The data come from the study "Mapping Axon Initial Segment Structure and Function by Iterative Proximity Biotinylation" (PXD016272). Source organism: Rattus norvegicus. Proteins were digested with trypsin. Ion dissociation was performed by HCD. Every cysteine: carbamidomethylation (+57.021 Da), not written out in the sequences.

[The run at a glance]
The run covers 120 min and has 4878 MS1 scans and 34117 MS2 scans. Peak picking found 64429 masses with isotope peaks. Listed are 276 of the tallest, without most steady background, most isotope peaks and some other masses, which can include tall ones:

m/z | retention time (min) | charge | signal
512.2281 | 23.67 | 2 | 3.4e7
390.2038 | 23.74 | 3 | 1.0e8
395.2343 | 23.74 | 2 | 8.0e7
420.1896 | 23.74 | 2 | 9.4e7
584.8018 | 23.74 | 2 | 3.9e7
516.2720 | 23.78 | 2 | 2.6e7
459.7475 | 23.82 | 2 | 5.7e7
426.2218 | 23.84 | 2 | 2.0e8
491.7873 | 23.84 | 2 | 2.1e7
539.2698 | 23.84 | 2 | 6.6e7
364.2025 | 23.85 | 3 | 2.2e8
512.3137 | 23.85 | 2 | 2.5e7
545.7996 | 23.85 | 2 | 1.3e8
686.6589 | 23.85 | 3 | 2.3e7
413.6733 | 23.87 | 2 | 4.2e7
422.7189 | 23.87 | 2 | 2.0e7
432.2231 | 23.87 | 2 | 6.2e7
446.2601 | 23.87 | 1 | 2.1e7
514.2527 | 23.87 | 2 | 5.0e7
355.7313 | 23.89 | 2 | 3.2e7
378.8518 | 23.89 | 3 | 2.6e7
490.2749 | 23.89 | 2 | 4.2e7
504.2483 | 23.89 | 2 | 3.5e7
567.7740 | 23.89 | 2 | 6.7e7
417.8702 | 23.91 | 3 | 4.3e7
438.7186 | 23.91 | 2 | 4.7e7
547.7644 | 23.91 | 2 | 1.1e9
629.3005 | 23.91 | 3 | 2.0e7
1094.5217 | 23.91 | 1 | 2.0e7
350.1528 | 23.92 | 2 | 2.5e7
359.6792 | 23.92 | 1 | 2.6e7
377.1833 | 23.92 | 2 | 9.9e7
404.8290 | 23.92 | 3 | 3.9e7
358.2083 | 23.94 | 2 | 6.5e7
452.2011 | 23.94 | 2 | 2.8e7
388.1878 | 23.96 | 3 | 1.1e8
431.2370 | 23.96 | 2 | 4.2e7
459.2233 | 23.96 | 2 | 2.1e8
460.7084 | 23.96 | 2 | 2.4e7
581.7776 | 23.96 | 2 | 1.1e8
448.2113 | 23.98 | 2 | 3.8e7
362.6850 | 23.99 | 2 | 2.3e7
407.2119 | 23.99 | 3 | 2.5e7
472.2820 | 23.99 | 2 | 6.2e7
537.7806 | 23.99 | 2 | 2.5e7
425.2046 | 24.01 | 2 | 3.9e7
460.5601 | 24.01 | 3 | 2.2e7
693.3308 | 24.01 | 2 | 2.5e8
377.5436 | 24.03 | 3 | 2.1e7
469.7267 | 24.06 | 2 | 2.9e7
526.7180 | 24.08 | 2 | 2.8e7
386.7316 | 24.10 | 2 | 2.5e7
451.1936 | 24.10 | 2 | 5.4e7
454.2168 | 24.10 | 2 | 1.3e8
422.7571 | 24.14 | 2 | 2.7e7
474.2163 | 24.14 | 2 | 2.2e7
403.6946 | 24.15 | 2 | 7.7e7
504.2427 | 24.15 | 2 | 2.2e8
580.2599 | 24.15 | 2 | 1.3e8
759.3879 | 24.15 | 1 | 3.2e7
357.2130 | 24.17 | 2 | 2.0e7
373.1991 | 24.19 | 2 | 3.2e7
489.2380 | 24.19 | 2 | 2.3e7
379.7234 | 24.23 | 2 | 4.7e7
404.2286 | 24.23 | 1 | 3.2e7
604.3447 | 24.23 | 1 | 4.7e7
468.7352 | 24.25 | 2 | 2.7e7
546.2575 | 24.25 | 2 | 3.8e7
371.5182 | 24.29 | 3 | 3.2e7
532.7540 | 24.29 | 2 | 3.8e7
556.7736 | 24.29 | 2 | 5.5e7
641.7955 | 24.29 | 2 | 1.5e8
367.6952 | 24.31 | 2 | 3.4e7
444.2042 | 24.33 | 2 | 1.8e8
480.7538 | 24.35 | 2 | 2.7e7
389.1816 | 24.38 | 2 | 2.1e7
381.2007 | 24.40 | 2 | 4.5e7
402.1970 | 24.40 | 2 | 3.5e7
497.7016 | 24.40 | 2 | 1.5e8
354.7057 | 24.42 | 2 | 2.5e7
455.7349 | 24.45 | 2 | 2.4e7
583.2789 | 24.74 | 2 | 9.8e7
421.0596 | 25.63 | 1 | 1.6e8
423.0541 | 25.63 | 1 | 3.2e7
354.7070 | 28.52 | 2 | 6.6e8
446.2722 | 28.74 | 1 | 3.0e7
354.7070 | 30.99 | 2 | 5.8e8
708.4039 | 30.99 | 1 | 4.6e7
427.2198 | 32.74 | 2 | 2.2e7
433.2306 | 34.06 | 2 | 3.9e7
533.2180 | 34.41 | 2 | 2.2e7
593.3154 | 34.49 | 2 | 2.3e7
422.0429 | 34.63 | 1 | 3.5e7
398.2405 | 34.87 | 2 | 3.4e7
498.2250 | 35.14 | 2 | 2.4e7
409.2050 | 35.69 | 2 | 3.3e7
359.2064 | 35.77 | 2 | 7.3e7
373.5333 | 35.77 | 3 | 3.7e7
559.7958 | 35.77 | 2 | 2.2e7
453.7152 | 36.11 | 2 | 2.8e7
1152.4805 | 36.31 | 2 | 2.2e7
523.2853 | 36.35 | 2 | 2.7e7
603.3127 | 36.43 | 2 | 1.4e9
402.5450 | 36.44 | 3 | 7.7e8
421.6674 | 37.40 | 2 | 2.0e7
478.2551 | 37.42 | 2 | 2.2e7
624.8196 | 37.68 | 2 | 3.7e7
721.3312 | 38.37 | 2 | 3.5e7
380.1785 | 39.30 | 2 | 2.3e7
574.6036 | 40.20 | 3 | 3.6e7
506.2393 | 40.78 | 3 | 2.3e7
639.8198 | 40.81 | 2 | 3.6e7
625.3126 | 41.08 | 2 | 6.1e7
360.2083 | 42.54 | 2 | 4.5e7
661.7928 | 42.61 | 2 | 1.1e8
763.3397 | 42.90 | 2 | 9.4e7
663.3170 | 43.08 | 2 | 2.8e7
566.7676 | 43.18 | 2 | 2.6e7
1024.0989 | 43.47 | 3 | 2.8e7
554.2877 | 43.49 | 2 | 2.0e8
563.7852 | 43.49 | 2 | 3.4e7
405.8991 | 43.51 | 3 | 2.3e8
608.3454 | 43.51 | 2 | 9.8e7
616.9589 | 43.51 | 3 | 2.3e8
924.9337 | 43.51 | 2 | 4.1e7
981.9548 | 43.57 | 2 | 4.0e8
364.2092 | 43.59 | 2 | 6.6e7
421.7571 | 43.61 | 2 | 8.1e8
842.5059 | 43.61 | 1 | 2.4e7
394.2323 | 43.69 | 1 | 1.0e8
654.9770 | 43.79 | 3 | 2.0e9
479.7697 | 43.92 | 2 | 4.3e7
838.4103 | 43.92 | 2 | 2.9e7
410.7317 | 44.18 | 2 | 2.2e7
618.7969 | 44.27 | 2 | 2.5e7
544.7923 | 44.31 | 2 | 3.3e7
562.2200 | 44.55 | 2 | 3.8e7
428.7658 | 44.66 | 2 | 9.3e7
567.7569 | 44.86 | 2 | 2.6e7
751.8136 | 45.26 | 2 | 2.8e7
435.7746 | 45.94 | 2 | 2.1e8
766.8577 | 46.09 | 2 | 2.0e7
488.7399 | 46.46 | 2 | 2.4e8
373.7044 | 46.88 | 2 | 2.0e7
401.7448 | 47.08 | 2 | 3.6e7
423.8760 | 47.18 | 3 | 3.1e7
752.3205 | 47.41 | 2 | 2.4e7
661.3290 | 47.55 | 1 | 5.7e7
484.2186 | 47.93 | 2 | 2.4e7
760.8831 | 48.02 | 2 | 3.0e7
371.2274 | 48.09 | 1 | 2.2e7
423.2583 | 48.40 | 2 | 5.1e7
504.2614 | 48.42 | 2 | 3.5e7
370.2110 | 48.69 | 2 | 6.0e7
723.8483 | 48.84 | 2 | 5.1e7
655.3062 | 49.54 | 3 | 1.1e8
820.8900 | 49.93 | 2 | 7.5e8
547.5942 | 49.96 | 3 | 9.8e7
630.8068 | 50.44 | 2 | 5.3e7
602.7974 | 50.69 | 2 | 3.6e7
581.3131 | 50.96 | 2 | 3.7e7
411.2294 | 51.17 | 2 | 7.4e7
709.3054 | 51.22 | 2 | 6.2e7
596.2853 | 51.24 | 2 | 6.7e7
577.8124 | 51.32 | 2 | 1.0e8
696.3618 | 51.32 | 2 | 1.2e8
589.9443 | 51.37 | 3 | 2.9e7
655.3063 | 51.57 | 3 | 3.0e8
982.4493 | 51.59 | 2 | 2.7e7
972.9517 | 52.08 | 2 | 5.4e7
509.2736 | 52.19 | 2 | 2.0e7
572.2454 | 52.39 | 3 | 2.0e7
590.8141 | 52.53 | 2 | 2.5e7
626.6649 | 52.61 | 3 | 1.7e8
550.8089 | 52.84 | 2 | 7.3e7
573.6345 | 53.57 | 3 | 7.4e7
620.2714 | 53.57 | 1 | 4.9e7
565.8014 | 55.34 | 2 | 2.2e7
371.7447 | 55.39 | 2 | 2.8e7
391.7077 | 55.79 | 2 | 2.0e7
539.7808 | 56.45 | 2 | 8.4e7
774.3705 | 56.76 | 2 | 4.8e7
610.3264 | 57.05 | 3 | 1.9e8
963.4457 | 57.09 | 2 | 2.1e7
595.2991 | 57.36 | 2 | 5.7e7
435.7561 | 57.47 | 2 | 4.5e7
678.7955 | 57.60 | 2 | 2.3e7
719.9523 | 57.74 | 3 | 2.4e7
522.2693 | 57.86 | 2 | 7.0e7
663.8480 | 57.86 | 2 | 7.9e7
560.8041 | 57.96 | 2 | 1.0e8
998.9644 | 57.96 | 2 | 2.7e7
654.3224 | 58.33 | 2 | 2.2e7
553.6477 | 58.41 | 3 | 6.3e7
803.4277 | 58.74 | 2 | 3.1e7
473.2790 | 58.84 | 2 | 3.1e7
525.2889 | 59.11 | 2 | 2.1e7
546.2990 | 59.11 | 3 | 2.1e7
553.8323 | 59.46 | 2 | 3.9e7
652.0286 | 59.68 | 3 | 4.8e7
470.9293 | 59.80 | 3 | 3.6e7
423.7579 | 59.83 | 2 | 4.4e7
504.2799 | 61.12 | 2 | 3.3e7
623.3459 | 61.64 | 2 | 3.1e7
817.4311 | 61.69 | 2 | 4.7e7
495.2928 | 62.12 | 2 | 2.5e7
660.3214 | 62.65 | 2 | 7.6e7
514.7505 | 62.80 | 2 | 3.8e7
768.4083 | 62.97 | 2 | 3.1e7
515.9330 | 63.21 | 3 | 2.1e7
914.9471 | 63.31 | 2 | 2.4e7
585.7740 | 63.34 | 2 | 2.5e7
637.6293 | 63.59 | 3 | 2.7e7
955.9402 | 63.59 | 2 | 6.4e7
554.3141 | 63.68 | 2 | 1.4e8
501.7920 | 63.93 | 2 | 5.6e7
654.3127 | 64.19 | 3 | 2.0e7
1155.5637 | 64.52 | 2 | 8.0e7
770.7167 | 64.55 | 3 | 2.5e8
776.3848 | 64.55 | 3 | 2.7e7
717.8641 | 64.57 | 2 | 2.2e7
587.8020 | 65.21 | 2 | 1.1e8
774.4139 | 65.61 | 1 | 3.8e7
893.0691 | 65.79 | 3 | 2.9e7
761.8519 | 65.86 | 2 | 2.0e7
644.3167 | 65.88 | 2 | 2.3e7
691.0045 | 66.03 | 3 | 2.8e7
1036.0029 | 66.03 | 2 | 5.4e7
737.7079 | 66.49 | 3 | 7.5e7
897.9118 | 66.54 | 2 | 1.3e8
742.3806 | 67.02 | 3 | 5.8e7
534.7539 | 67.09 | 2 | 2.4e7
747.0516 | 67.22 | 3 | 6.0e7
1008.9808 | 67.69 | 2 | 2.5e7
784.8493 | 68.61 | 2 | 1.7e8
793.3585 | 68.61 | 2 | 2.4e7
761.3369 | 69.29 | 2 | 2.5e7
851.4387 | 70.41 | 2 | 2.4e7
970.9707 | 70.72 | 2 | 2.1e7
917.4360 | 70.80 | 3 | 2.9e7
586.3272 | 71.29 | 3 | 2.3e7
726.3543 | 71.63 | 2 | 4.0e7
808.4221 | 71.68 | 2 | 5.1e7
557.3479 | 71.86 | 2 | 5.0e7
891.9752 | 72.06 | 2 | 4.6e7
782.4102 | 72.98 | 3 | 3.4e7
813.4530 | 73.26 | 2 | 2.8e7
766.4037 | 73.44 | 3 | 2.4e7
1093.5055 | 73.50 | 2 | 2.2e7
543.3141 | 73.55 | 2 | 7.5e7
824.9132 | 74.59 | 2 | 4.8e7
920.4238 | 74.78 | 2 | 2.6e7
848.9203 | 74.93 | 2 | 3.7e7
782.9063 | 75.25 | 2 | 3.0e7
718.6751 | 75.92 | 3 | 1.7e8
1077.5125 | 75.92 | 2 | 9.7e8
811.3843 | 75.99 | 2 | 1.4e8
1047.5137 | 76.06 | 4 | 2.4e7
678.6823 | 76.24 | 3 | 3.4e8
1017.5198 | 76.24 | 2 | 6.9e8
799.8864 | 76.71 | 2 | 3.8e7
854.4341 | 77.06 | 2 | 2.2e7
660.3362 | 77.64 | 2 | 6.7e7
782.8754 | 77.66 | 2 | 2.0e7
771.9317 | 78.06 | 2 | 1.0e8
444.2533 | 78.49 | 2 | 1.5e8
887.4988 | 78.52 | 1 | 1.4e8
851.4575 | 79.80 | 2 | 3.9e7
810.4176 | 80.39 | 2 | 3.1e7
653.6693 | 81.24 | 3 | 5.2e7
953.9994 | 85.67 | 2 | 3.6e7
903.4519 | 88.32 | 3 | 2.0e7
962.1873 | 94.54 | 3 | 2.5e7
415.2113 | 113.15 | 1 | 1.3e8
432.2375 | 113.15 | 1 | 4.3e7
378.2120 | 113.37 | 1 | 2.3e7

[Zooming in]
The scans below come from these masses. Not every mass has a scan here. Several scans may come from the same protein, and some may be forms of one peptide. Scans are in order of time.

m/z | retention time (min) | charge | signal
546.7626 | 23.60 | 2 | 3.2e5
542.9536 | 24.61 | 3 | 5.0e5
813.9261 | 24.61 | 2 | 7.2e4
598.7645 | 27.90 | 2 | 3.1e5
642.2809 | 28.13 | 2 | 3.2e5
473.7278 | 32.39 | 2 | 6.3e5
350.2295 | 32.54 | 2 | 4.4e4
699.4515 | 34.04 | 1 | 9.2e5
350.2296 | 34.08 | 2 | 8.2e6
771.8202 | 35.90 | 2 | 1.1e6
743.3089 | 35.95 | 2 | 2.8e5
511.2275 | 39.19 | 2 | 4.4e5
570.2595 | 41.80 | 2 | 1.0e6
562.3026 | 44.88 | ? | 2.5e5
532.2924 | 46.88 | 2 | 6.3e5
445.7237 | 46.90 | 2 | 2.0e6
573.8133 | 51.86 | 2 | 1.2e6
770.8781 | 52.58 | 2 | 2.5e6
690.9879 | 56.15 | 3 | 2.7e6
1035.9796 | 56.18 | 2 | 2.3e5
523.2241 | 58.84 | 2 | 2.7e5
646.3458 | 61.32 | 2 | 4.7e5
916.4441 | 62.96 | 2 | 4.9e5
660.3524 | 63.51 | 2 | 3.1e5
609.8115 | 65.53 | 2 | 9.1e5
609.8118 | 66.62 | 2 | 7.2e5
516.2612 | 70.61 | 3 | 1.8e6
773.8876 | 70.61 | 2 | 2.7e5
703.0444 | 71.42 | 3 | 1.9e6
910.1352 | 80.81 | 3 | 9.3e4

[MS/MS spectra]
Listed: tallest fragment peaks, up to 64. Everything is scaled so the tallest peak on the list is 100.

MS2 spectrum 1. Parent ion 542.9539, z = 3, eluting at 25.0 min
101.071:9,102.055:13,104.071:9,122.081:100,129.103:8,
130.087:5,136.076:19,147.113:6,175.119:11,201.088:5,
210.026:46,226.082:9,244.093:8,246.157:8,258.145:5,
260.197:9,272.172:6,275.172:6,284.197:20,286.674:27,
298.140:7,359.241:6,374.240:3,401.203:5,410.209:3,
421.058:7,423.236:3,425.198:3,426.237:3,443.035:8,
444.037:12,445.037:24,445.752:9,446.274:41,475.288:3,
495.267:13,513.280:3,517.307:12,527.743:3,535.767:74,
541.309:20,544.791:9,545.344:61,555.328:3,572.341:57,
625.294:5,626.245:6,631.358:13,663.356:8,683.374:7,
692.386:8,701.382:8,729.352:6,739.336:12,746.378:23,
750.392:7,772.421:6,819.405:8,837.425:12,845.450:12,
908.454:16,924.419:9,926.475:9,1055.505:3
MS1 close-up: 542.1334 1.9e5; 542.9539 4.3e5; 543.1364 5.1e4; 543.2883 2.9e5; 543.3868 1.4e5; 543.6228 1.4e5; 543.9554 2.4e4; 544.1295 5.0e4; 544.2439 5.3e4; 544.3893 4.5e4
Possible sequences:
* ENLRPASSAEPTVQK, near certain, 99%
Protein: Junctophilin (Jph3, D3ZWH2)
Fragment ions: 572.34 y5; 286.67 y5^2+; 908.45 b9-H2O; 495.27 b4-H2O; 102.06 a1; 837.43 b8-H2O; 101.07 immonium Q; 926.48 b9; 226.08 b2-H2O; 692.39 y13^2+; 244.09 b2; 129.10 y1-H2O; 663.36 b6-H2O; 701.38 y6; 298.14 int AEP; 683.37 y6-H2O; 750.39 b7-H2O; 275.17 y2; 772.42 y7; 147.11 y1; 258.15 y2-NH3; 130.09 y1-NH3; 1055.51 b10; 513.28 b4; 374.24 y3; 426.24 int PTVQ; 475.29 y4

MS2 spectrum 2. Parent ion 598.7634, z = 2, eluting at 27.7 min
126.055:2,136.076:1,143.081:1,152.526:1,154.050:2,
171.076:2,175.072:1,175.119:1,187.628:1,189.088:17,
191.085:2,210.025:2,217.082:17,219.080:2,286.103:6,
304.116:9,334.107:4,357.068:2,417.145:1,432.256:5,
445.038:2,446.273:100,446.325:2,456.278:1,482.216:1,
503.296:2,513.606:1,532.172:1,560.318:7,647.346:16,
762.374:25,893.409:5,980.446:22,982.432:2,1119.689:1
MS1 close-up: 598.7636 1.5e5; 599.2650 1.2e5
Possible sequences:
* SESMDSGAGSIR, near certain, 99%
Protein: ATPase inhibitor, mitochondrial (Atp5if1, Q03344)
Fragment ions: 762.37 y8; 980.45 y10; 189.09 a2; 217.08 b2; 647.35 y7; 304.12 b3; 560.32 y6; 286.10 b3-H2O; 893.41 y9; 432.26 y4; 334.11 int SMD; 191.09 int SM-CO; 219.08 int SM; 503.30 y5; 417.15 b4-H2O; 532.17 b5-H2O; 175.12 y1; 482.22 y10-NH3^2+

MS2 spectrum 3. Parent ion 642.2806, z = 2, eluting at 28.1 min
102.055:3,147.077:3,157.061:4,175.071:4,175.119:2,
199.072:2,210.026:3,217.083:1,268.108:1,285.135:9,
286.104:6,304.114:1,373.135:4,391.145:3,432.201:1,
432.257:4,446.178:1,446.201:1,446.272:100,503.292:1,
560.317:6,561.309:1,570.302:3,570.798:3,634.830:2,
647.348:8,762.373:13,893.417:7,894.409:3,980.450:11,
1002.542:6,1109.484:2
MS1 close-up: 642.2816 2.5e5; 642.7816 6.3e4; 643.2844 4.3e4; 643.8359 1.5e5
Relative to scan 2, the neutral mass is about 87.03 Da heavier. The peaks in common include that scan's y1, y4, y5, y6, y7, y8, y9 and y10. Shifted by that mass: scan 2's b2 to 304.11 (b3 here), b3 to 391.15 (b4 here).
Possible sequences:
* SSESMDSGAGSIR, near certain, 99%
Protein: ATPase inhibitor, mitochondrial (Atp5if1, Q03344)
Fragment ions: 762.37 y8; 980.45 y10; 647.35 y7; 893.42 y9; 560.32 y6; 286.10 b3-H2O; 175.07 b2; 157.06 b2-H2O; 432.26 y4; 373.14 b4-H2O; 102.06 immonium E; 391.15 b4; 147.08 a2; 175.12 y1; 1109.48 y11; 304.11 b3; 503.29 y5

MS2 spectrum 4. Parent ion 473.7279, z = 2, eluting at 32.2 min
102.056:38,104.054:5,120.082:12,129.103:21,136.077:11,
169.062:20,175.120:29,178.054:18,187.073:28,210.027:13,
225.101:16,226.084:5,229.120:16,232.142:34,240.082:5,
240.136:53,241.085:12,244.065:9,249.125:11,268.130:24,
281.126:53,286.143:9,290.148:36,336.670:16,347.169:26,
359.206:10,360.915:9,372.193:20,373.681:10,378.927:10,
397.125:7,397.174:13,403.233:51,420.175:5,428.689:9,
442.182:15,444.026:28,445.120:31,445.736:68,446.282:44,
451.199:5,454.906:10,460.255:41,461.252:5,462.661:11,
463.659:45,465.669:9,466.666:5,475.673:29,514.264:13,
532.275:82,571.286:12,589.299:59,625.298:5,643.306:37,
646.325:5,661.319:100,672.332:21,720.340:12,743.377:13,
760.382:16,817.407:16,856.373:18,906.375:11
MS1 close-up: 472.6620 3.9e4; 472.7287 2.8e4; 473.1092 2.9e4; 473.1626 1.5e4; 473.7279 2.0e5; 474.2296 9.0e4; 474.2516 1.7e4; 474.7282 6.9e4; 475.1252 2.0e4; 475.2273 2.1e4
Possible sequences:
* EGVEEIDR, near certain, 99%
Protein: Pre-mRNA-splicing factor 38B (Prpf38b, Q6AXY7)
Fragment ions: 661.32 y5; 532.28 y4; 403.23 y3; 102.06 a1; 643.31 y5-H2O; 290.15 y2; 175.12 y1; 187.07 b2; 268.13 b3-H2O; 169.06 b2-H2O; 817.41 y7; 760.38 y6; 514.26 y4-H2O; 397.17 b4-H2O; 286.14 b3

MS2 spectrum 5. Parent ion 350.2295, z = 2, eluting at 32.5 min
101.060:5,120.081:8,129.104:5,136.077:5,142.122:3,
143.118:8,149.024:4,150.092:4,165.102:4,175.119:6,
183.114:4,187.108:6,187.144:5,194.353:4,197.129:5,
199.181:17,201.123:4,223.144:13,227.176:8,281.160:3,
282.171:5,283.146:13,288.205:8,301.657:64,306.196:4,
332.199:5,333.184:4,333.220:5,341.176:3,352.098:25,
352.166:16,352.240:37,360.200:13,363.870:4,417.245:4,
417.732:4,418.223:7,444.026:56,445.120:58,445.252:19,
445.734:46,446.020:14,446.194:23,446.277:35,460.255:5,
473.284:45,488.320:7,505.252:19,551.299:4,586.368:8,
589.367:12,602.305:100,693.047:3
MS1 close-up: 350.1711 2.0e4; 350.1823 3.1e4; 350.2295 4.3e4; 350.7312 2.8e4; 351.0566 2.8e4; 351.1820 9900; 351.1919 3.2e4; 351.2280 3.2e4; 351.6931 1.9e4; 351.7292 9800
Possible sequences: not identified

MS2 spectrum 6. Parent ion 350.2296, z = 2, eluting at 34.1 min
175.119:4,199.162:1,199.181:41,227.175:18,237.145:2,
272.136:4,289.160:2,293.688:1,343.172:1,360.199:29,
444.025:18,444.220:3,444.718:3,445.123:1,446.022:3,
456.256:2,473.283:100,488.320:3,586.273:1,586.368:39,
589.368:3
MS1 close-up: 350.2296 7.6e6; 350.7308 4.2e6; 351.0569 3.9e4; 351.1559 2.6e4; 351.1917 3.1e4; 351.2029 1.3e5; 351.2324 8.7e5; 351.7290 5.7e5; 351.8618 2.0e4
Possible sequences:
* LLAGAVR, very likely, 85%
Protein: phosphatidylinositol-3,5-bisphosphate 3-phosphatase (Mtmr1, A0A8I5Y1D5)
Fragment ions: 473.28 y5; 199.18 a2; 586.37 y6; 227.18 b2; 175.12 y1; 456.26 y5-NH3; 237.15 y5^2+; 293.69 y6^2+

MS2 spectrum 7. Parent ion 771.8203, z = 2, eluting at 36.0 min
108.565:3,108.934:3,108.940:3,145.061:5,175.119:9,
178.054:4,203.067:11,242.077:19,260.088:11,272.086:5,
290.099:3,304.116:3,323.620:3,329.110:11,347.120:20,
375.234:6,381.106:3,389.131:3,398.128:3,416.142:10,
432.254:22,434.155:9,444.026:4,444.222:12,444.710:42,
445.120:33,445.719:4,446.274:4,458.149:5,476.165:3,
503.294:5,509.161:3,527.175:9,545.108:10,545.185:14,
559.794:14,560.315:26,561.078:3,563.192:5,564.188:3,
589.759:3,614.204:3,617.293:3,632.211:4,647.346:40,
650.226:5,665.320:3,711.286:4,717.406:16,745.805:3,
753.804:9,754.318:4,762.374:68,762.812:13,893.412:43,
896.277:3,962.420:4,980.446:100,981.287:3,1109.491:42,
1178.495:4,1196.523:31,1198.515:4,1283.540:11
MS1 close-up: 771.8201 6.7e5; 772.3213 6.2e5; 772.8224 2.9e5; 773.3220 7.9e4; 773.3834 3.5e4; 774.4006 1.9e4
Against scan 3, the neutral mass is about 259.08 Da heavier. Shared peaks include that scan's y4, y5, y6, y7, y8, y9, y10 and y11. Moved by the same mass: scan 3's b2 to 434.16 (b5 here), b3 to 563.19 (b6 here), b4 to 650.23 (b7 here).
Possible sequences:
* GSDSSESMDSGAGSIR, near certain, 99%
Protein: ATPase inhibitor, mitochondrial (Atp5if1, Q03344)
Fragment ions: 980.45 y10; 762.37 y8; 893.41 y9; 1109.49 y11; 647.35 y7; 1196.52 y12; 560.32 y6; 432.25 y4; 347.12 b4; 242.08 b3-H2O; 545.19 b6-H2O; 762.81 p-H2O^2+; 260.09 b3; 329.11 b4-H2O; 203.07 int SD; 1283.54 y13; 416.14 b5-H2O; 175.12 y1; 434.16 b5; 375.23 y3; 563.19 b6; 503.29 y5; 145.06 b2; 650.23 b7; 272.09 int SDS-H2O; 632.21 b7-H2O; 304.12 int SSE; 589.76 y12-H2O^2+; 290.10 int SDS

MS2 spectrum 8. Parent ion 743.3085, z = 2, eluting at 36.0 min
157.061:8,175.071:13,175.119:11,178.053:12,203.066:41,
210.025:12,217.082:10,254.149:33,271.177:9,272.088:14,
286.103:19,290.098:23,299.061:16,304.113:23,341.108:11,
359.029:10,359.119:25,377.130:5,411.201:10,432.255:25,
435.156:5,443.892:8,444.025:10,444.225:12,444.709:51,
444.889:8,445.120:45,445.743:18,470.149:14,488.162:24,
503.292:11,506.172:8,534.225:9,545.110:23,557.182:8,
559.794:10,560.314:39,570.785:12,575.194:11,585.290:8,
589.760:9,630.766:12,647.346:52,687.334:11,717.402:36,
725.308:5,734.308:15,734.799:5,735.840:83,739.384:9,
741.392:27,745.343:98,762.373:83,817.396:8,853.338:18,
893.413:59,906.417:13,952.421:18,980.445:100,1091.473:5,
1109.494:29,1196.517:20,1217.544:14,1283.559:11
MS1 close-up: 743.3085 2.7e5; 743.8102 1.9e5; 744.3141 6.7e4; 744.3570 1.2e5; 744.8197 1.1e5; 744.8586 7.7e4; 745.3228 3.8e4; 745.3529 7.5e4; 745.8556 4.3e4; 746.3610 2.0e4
Against scan 7, this peptide measures about 57.02 Da lighter. Recurring here: scan 7's y6, y7, y8, y9, y10, y11, y12 and y13. Shifted by that mass: that scan's b3 to 203.07 (b2 here), b4 to 290.10 (b3 here), b5 to 377.13 (b4 here), b6 to 506.17 (b5 here).
Possible sequences:
* SDSSESMDSGAGSIR, near certain, 99%
Protein: ATPase inhibitor, mitochondrial (Atp5if1, Q03344)
Fragment ions: 980.45 y10; 745.34 y8-NH3; 762.37 y8; 893.41 y9; 647.35 y7; 203.07 b2; 560.31 y6; 1109.49 y11; 359.12 b4-H2O; 432.26 y4; 488.16 b5-H2O; 304.11 int SSE; 290.10 b3; 1196.52 y12; 286.10 int SSE-H2O; 734.31 p-H2O^2+; 272.09 b3-H2O; 175.07 a2; 175.12 y1; 503.29 y5; 575.19 b6-H2O; 1283.56 y13; 217.08 int SE; 589.76 y12-H2O^2+; 271.18 y2-NH3; 506.17 b5; 435.16 int SESM; 377.13 b4; 734.80 p-NH3^2+; 1091.47 y11-H2O

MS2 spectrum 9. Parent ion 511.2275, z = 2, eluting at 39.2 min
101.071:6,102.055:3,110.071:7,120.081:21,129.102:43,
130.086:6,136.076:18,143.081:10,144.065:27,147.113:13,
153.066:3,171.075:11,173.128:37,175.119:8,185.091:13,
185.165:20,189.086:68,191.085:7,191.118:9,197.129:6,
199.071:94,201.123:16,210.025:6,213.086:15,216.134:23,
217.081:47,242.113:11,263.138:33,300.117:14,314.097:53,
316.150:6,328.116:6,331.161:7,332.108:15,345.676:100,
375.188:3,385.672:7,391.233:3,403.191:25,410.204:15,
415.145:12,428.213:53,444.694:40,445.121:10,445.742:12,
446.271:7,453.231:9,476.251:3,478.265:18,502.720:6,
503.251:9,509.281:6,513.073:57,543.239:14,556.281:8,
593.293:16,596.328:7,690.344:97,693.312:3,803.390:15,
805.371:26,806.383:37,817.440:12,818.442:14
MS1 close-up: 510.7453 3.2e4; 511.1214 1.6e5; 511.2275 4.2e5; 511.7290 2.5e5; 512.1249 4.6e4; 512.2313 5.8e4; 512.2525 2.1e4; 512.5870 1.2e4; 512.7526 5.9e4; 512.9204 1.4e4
Possible sequences:
* DTDPDSKPF, near certain, 99%
Protein: Septin-11 (Septin11, B3GNI6)
Fragment ions: 345.68 y6^2+; 690.34 y6; 199.07 b2-H2O; 189.09 a2; 428.21 int PDSK; 314.10 b3-H2O; 217.08 b2; 263.14 y2; 805.37 y7; 403.19 y7^2+; 216.13 int SK; 120.08 immonium F; 478.27 y4; 593.29 y5; 213.09 int DP; 332.11 b3; 300.12 int PDS; 185.09 int DP-CO; 415.15 int DPDS; 331.16 int DSK; 328.12 int DPD; 391.23 y3

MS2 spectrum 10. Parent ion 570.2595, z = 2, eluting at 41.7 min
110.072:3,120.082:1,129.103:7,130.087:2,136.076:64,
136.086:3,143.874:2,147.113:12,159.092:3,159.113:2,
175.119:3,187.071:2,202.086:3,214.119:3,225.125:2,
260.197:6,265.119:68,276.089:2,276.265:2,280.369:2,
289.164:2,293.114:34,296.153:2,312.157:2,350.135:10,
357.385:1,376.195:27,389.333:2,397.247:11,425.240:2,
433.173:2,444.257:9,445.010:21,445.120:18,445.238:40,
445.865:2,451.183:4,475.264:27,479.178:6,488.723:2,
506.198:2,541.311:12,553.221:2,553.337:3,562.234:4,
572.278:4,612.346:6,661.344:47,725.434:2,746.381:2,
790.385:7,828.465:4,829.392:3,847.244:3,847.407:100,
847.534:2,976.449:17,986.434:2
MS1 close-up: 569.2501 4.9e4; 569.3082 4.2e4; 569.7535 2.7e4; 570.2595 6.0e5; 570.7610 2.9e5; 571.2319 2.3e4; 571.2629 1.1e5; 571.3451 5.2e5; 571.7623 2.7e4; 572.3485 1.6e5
Possible sequences:
* YEGEWVSNR, near certain, 99%
Protein: Junctophilin (Jph3, D3ZWH2)
Fragment ions: 847.41 y7; 265.12 a2; 136.08 immonium Y; 661.34 y5; 293.11 b2; 376.20 y3; 475.26 y4; 976.45 y8; 350.14 b3; 790.39 y6; 479.18 b4; 451.18 a4; 175.12 y1; 159.09 immonium W; 829.39 y7-H2O; 289.16 y2; 187.07 int EG

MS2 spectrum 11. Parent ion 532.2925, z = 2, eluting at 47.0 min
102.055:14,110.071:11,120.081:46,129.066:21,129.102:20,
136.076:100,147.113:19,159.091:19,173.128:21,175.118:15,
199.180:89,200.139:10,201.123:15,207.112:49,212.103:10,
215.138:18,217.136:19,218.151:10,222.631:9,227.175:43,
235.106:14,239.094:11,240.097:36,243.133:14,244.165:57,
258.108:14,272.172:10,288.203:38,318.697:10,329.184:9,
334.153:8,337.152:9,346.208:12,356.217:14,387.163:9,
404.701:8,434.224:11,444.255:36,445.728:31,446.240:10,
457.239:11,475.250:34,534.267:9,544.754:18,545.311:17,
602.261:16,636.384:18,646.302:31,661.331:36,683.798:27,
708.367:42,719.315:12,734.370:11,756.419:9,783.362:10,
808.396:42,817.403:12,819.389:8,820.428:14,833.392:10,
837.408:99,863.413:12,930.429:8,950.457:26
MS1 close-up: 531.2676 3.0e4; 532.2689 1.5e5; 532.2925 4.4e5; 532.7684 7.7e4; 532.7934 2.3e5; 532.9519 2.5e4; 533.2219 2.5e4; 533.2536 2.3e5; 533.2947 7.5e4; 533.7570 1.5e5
Possible sequences:
* LLEYTPTAR, near certain, 99%
Protein: Glycogen synthase kinase-3 beta (Gsk3b, P18266)
Fragment ions: 136.08 immonium Y; 837.41 y7; 199.18 a2; 227.18 b2; 708.37 y6; 444.26 y4; 175.12 y1; 356.22 b3; 102.06 immonium E; 222.63 y4^2+

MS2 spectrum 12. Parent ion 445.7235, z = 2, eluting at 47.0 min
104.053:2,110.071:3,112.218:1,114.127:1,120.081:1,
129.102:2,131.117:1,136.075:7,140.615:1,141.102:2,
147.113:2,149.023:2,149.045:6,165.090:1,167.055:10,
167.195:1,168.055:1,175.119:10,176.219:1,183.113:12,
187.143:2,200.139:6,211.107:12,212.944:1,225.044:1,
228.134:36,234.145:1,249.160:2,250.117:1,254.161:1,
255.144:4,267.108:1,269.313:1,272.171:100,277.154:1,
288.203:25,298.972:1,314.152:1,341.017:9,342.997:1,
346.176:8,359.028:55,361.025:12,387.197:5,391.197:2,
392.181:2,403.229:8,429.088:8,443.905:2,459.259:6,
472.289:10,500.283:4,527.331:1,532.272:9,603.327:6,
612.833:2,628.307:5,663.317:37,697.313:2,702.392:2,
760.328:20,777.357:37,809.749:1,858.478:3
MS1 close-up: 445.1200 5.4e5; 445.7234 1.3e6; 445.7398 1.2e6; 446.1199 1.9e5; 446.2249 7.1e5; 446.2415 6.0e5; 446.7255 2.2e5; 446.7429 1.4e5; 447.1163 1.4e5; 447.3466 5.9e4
Possible sequences:
* INMEDLR, near certain, 99%
Protein: a variant or close relative of Septin-11 (Septin11, B3GNI6)
Fragment ions: 663.32 y5; 777.36 y6; 228.13 b2; 288.20 y2; 760.33 y6-NH3; 211.11 b2-NH3; 175.12 y1; 532.27 y4; 403.23 y3; 200.14 a2; 104.05 immonium M

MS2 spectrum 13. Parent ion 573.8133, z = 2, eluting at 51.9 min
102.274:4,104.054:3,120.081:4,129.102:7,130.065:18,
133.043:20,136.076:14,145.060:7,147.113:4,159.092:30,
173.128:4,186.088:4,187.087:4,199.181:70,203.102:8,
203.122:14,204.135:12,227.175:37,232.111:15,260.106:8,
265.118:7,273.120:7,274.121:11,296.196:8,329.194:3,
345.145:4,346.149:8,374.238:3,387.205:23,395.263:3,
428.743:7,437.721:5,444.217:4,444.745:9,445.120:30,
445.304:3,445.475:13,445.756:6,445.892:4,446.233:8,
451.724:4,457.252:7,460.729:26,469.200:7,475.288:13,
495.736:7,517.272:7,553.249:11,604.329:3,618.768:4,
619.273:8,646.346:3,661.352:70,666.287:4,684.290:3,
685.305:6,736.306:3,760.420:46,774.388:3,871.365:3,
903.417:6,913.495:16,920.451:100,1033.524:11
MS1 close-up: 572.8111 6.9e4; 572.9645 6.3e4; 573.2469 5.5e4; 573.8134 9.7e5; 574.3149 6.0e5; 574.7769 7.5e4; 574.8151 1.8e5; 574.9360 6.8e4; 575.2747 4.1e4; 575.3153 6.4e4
Possible sequences:
* ILCVGETGIGK, toss-up, 50%
* ILCVGETGLGK, toss-up, 50%
Protein: Septin-11 (Septin11, B3GNI6) (or a close relative)
Fragment ions, taking the likeliest candidate: 920.45 y9; 199.18 a2; 661.35 y7; 760.42 y8; 227.18 b2; 460.73 y9^2+; 387.21 b3; 133.04 immonium C(cam); 232.11 int CV-CO; 475.29 y5; 204.14 y2; 274.12 int LC; 260.11 int CV; 129.10 y1-H2O; 517.27 y10^2+; 903.42 y9-NH3; 451.72 y9-H2O^2+; 147.11 y1; 604.33 y6; 374.24 y4

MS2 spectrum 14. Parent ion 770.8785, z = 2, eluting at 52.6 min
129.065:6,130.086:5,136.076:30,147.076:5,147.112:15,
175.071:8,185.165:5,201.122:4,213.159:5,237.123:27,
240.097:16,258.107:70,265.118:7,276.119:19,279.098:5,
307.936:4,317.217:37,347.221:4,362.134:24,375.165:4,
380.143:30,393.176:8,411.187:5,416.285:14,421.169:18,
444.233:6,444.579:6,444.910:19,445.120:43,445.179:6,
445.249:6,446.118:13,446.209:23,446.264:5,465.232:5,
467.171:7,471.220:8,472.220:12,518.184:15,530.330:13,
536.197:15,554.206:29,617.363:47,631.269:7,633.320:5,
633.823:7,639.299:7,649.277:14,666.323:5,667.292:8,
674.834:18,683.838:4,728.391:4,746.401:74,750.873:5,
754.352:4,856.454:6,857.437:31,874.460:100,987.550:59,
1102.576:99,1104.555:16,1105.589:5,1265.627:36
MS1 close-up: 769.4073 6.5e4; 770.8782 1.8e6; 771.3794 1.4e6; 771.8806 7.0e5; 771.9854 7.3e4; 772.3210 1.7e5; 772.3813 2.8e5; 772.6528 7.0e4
Possible sequences:
* SSTYDLQESNVGLK, near certain, 99%
Protein: a variant or close relative of Septin-11 (Septin11, B3GNI6)
Fragment ions: 874.46 y8; 1102.58 y10; 746.40 y7; 258.11 b3-H2O; 987.55 y9; 617.36 y6; 317.22 y3; 1265.63 y11; 857.44 y8-NH3; 380.14 int TYD; 136.08 immonium Y; 554.21 b5; 237.12 int TY-CO; 362.13 int TYD-H2O; 276.12 b3; 674.83 y12-H2O^2+; 421.17 b4-H2O; 536.20 b5-H2O; 147.11 y1; 416.29 y4; 649.28 b6-H2O; 530.33 y5; 667.29 b6; 175.07 b2; 639.30 a6; 265.12 int TY; 856.45 y8-H2O; 279.10 int YD; 130.09 y1-NH3; 633.32 y11^2+; 147.08 a2; 683.84 y12^2+; 728.39 y7-H2O

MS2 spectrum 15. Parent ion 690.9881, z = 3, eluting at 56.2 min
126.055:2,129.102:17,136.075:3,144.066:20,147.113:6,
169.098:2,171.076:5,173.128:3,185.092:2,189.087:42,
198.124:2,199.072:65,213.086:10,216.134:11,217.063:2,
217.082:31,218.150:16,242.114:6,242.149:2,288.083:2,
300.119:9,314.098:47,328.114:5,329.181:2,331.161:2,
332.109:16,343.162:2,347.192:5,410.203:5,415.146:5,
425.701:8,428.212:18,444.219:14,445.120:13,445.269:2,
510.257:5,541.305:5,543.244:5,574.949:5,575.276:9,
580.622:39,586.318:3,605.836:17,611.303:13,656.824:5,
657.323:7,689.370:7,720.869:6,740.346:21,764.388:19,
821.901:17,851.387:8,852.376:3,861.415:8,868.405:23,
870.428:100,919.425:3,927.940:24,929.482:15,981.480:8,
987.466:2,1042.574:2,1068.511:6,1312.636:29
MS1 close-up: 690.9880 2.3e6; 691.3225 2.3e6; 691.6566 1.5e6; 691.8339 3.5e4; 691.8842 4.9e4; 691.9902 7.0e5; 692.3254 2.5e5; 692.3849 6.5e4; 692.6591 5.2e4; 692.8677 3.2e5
Compared with scan 9, the neutral mass is about 1049.50 Da heavier. The peaks in common include scan 9's b2 and b3. Shifted by that mass, divided by the ion's charge: that scan's y2 to 1312.64 (y11 here), y6^2+ to 870.43 (y15^2+ here), y7^2+ to 927.94 (y16^2+ here).
Possible sequences:
* DTDPDSKPFSLQETYEAK, near certain, 99%
Protein: Septin-11 (Septin11, B3GNI6)
Fragment ions: 870.43 y15^2+; 199.07 b2-H2O; 314.10 b3-H2O; 189.09 a2; 580.62 y15^3+; 217.08 b2; 1312.64 y11; 927.94 y16^2+; 868.41 y7; 740.35 y6; 764.39 y13^2+; 428.21 int PDSK; 129.10 y1-H2O; 821.90 y14^2+; 218.15 y2; 332.11 b3; 611.30 y5; 216.13 int SK; 213.09 int DP; 300.12 int PDS; 861.42 y15-H2O^2+; 981.48 y8; 425.70 y7-H2O^2+; 657.32 y11^2+ isotope; 1068.51 y9; 147.11 y1; 720.87 y12^2+; 656.82 y11^2+; 510.26 y4; 415.15 int DPDS; 347.19 y3; 328.11 int DPD; 136.08 immonium Y; 919.43 y16-NH3^2+; 185.09 int DP-CO; 329.18 y3-H2O; 242.15 int LQ; 198.12 int SK-H2O; 331.16 int DSK

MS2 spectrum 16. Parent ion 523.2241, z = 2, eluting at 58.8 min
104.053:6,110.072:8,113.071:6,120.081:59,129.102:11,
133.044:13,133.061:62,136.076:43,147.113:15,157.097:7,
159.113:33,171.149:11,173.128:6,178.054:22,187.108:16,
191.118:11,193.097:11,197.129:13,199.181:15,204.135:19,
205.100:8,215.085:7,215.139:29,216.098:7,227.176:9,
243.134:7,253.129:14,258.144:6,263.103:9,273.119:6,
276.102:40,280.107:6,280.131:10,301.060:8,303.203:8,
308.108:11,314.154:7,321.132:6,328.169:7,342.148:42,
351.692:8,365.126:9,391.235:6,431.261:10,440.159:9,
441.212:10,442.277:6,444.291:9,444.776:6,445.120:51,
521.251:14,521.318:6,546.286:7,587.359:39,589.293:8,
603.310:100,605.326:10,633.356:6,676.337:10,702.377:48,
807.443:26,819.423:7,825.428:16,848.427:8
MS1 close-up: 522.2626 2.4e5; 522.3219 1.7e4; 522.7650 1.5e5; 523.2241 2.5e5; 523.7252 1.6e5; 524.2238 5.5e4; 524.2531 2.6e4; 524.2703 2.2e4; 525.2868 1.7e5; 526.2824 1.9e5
Possible sequences:
* SVSQGFCFN, long shot, 35%
Protein: a variant or close relative of Septin-11 (Septin11, B3GNI6), if the peptide is right
Fragment ions: 133.06 y1; 120.08 immonium F; 159.11 a2; 187.11 b2; 133.04 immonium C(cam); 441.21 b5-H2O; 280.13 y2; 440.16 y3; 263.10 y2-NH3

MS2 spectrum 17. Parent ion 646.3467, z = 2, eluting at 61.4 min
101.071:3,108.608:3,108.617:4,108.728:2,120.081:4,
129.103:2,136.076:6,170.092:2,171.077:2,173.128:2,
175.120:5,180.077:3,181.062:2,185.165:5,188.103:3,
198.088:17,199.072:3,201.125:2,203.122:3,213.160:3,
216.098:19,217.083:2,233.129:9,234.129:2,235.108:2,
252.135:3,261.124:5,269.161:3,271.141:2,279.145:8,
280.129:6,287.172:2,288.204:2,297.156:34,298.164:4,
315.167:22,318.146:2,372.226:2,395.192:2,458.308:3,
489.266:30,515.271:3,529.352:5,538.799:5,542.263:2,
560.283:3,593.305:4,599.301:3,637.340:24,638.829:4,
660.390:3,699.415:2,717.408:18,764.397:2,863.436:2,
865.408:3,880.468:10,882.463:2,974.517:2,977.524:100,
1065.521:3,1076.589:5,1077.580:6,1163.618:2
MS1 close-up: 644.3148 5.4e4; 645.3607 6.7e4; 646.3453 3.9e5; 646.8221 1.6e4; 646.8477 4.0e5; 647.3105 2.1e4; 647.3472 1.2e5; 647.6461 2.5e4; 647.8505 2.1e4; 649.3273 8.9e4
Possible sequences:
* QSVPYGMAAVIR, near certain, 99%
Protein: Junctophilin (Jph3, D3ZWH2)
Fragment ions: 977.52 y9; 297.16 b3-H2O; 489.27 y9^2+; 637.34 p-H2O^2+; 315.17 b3; 216.10 b2; 717.41 y7; 198.09 b2-H2O; 880.47 y8; 233.13 int PY-CO; 136.08 immonium Y; 1076.59 y10; 175.12 y1; 529.35 y5; 538.80 y10^2+; 185.17 int VI-CO; 261.12 int PY; 660.39 y6; 458.31 y4; 101.07 a1; 199.07 b2-NH3; 213.16 int VI; 188.10 a2; 863.44 y8-NH3; 1163.62 y11; 288.20 y2; 395.19 b4-NH3; 287.17 a3; 318.15 int PYG

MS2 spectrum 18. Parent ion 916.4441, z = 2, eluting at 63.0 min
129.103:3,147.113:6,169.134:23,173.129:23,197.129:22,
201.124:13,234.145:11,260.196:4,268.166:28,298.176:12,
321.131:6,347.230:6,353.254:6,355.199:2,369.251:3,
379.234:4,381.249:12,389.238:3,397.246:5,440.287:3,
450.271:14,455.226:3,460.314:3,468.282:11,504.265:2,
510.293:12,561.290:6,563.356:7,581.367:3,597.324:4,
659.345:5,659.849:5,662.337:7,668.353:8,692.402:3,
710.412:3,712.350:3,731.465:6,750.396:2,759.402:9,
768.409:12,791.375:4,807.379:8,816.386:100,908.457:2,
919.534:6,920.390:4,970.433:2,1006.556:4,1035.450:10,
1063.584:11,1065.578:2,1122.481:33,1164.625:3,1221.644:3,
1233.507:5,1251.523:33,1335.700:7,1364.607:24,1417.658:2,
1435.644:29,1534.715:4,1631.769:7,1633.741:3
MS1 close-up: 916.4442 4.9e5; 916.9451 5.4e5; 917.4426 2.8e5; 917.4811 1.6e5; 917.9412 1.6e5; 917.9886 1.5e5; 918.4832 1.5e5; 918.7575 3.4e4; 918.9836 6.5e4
Possible sequences:
* SLPVALESDEETGDELK, near certain, 99%
Protein: Junctophilin (Jph3, D3ZWH2)
Fragment ions: 816.39 y15^2+; 1122.48 y10; 1251.52 y11; 1435.64 y13; 268.17 int PVA; 1364.61 y12; 173.13 a2; 169.13 int PV-CO; 197.13 int PV; 450.27 b5-H2O; 201.12 b2; 381.25 int LPVA; 510.29 int PVALE; 298.18 b3; 468.28 b5; 1035.45 y9; 807.38 y15-H2O^2+; 563.36 b6-H2O; 1631.77 y15; 662.34 y6; 147.11 y1; 561.29 y5; 397.25 b4; 1233.51 y11-H2O; 791.38 y7; 379.23 b4-H2O; 260.20 y2; 1534.72 y14; 597.32 int PVALES; 692.40 b7-H2O; 710.41 b7; 581.37 b6; 440.29 a5; 389.24 y3; 369.25 a4; 129.10 y1-H2O; 504.27 y4

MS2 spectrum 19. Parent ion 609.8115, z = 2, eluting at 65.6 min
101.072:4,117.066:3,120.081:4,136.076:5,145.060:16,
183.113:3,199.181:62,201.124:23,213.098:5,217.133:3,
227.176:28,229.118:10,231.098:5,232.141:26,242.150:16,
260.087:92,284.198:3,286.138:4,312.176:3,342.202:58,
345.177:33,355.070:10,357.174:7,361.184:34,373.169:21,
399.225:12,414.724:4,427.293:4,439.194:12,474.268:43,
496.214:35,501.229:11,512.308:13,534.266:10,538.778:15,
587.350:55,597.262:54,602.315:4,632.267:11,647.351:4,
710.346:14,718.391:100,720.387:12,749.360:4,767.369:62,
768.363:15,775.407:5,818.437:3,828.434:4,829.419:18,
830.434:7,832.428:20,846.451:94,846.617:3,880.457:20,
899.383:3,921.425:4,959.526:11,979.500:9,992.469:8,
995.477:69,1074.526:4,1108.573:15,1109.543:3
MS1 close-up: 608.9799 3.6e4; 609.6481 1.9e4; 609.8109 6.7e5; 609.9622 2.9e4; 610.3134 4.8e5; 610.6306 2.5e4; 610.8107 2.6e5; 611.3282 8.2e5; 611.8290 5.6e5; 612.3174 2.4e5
Possible sequences:
* SGDIQMLLEGR, near certain, 99%
Protein: Junctophilin (Jph3, D3ZWH2)
Fragment ions: 718.39 y6; 846.45 y7; 260.09 b3; 199.18 int LL-CO; 587.35 y5; 474.27 y4; 361.18 y3; 345.18 a4; 227.18 int LL; 232.14 y2; 201.12 int DI-CO; 373.17 b4; 829.42 y7-NH3; 145.06 b2; 242.15 int IQ; 632.27 b6; 959.53 y8; 501.23 b5; 229.12 int DI; 357.17 int DIQ; 286.14 int GDI; 828.43 y7-H2O; 414.72 y7-H2O^2+; 101.07 immonium Q; 117.07 a2

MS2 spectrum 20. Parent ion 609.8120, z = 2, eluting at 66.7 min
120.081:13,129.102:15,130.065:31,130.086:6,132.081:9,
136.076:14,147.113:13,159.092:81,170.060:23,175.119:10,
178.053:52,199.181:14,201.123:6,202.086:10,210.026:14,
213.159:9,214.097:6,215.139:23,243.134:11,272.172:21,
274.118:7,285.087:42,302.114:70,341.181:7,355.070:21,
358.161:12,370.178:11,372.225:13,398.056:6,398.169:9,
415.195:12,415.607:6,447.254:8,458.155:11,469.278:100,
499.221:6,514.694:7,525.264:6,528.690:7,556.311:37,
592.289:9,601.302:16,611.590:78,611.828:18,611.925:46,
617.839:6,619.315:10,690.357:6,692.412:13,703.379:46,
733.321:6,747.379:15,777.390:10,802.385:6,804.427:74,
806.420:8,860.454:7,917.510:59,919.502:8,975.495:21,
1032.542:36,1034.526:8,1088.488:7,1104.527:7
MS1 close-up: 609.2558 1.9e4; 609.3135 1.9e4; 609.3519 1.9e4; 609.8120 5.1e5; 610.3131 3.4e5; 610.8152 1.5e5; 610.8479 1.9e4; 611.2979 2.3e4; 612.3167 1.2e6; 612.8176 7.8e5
Possible sequences:
* WDLTFSPPQK, near certain, 99%
Protein: Junctophilin (Jph3, D3ZWH2)
Fragment ions: 469.28 y4; 159.09 immonium W; 804.43 y7; 302.11 b2; 917.51 y8; 703.38 y6; 556.31 y5; 1032.54 y9; 215.14 int LT; 601.30 p-NH3^2+; 129.10 y1-H2O; 120.08 immonium F; 372.23 y3; 147.11 y1; 415.20 b3; 274.12 a2; 130.09 y1-NH3

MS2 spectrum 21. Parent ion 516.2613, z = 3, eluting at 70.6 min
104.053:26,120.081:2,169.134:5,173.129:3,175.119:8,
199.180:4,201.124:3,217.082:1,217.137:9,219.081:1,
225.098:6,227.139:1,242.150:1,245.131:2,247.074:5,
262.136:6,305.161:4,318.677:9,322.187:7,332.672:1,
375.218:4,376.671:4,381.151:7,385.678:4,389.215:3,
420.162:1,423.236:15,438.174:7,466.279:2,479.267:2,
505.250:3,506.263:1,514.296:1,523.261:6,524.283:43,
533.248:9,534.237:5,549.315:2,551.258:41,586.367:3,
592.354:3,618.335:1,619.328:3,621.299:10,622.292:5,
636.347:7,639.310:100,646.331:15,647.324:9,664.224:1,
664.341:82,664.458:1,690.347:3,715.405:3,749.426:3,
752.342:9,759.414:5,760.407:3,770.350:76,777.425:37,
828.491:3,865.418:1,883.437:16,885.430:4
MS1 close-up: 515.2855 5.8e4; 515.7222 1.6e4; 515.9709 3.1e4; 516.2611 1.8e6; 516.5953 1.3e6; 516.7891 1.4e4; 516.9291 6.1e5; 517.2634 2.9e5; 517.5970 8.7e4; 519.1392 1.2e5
Possible sequences:
* QLGDPQMLM[Oxidation]KDVR, very likely, 95%
Protein: Beta-galactosidase (Q71SH2)
Fragment ions: 639.31 b6; 664.34 y5; 770.35 b7; 777.43 y6; 104.05 immonium M; 883.44 b8; 646.33 y5-H2O; 621.30 b6-H2O; 752.34 b7-H2O; 217.14 int ML-CO; 647.32 y5-NH3; 175.12 y1; 759.41 y6-H2O; 622.29 b6-NH3; 760.41 y6-NH3; 389.22 y3; 245.13 int ML; 242.15 b2; 865.42 b8-H2O; 332.67 y5^2+

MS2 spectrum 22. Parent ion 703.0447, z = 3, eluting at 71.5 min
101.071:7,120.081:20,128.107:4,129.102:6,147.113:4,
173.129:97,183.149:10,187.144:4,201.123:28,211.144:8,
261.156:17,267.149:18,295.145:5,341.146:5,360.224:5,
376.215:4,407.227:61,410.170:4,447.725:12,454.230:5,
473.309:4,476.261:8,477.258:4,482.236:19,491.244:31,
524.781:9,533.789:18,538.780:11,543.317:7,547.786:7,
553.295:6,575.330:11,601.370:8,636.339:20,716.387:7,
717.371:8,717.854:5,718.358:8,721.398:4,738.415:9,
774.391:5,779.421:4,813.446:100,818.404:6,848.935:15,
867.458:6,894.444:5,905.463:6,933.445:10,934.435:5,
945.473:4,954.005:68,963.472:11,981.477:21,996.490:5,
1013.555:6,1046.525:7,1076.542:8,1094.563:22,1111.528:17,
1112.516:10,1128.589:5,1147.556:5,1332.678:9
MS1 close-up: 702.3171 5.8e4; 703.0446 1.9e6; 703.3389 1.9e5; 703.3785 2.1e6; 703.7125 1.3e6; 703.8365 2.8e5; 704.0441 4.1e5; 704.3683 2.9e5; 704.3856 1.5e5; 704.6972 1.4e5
Possible sequences:
* TVPLAGHVGFDSLPDQLVNK, near certain, 99%
Protein: a variant or close relative of Septin-11 (Septin11, B3GNI6)
Fragment ions: 813.45 y7; 173.13 a2; 954.01 y18^2+; 407.23 y7^2+; 201.12 b2; 1094.56 b11; 120.08 immonium F; 636.34 y18^3+; 261.16 y2; 848.94 y16^2+; 575.33 int PLAGHV; 538.78 b11-H2O^2+; 183.15 int PL-CO; 1332.68 y12; 601.37 y5; 1076.54 b11-H2O; 476.26 int PLAGH; 211.14 int PL; 101.07 immonium Q; 716.39 y6; 547.79 b11^2+; 553.30 int PDQLV; 1013.56 y9; 129.10 y1-H2O; 341.15 int PDQ; 1128.59 y10; 454.23 int LPDQ; 360.22 y3; 473.31 y4; 147.11 y1

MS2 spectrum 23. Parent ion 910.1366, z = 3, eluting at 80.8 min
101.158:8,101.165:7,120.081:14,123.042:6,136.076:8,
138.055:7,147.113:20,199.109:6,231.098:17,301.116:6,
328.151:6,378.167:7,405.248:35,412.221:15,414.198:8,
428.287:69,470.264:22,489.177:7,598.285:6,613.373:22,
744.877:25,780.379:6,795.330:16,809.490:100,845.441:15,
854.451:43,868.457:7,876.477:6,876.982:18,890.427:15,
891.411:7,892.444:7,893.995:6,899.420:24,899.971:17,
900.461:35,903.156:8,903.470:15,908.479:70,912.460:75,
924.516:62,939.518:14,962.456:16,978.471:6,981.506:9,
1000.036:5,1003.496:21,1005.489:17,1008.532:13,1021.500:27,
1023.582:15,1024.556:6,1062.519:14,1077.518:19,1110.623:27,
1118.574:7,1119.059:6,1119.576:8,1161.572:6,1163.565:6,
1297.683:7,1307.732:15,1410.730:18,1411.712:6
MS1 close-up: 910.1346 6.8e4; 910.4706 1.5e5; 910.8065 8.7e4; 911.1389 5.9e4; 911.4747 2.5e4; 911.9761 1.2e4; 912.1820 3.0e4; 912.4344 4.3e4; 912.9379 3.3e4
Possible sequences:
* TEFTQGMILPTVNGESVDPVGQPALK, near certain, 99%
Protein: Activator of 90 kDa heat shock protein ATPase homolog 1 (Ahsa1, M0R811)
Fragment ions: 809.49 y8; 428.29 y4; 924.52 y9; 854.45 y17^2+; 405.25 y8^2+; 1021.50 b9; 1110.62 y11; 613.37 y6; 1003.50 b9-H2O; 147.11 y1; 1410.73 y14; 231.10 b2; 795.33 b7; 845.44 y17-H2O^2+; 1023.58 y10; 412.22 int PTVN; 120.08 immonium F; 1119.58 b10 isotope; 378.17 b3; 1118.57 b10; 301.12 int NGE; 199.11 int PT; 598.29 int PTVNGE; 1024.56 y20-NH3^2+

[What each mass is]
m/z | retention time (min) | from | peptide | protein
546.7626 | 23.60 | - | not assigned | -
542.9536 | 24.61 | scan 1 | ENLRPASSAEPTVQK | Jph3
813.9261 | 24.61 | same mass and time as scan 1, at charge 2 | ENLRPASSAEPTVQK | Jph3
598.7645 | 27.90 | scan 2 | SESMDSGAGSIR | Atp5if1
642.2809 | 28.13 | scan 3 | SSESMDSGAGSIR | Atp5if1
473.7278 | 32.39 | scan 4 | EGVEEIDR | Prpf38b
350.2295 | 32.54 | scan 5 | not assigned | -
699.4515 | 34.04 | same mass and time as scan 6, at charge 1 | LLAGAVR | Mtmr1
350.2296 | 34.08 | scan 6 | LLAGAVR | Mtmr1
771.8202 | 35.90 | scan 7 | GSDSSESMDSGAGSIR | Atp5if1
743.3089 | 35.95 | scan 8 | SDSSESMDSGAGSIR | Atp5if1
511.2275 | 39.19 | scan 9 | DTDPDSKPF | Septin11
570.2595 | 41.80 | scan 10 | YEGEWVSNR | Jph3
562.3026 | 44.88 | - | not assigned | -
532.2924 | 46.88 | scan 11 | LLEYTPTAR | Gsk3b
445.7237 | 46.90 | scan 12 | INMEDLR | a variant or close relative of Septin11
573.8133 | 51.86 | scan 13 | ILCVGETGIGK (I or L uncertain) | Septin11 (or a close relative)
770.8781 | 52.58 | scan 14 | SSTYDLQESNVGLK | a variant or close relative of Septin11
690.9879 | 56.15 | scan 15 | DTDPDSKPFSLQETYEAK | Septin11
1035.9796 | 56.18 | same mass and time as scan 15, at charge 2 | DTDPDSKPFSLQETYEAK | Septin11
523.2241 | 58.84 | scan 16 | SVSQGFCFN (only a guess) | a variant or close relative of Septin11, if the peptide is right
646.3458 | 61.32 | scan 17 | QSVPYGMAAVIR | Jph3
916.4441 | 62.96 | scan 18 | SLPVALESDEETGDELK | Jph3
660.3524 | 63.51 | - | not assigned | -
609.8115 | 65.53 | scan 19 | SGDIQMLLEGR | Jph3
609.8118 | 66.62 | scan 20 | WDLTFSPPQK | Jph3
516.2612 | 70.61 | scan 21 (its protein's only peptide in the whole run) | QLGDPQMLM[Oxidation]KDVR | Beta-galactosidase (Q71SH2) (rests on one peptide)
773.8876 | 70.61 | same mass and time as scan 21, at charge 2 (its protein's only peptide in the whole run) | QLGDPQMLM[Oxidation]KDVR | Beta-galactosidase (Q71SH2) (rests on one peptide)
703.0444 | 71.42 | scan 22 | TVPLAGHVGFDSLPDQLVNK | a variant or close relative of Septin11
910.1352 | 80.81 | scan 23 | TEFTQGMILPTVNGESVDPVGQPALK | Ahsa1

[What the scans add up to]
- Scans 1, 10, 17, 18, 19 and 20: 6 peptides of Junctophilin (Jph3, D3ZWH2). These scans cover residues 146-157, 311-319, 512-522, 663-677 and 694-720 of its 749 residues.
- Scans 2, 3, 7 and 8: 4 peptides of ATPase inhibitor, mitochondrial (Atp5if1, Q03344). These scans cover residues 26-41 of its 107 residues.
- Scans 9, 12, 13, 14, 15 and 22: 6 peptides of Septin-11 (Septin11, B3GNI6) or of its close relatives. Scan 16 may belong here too.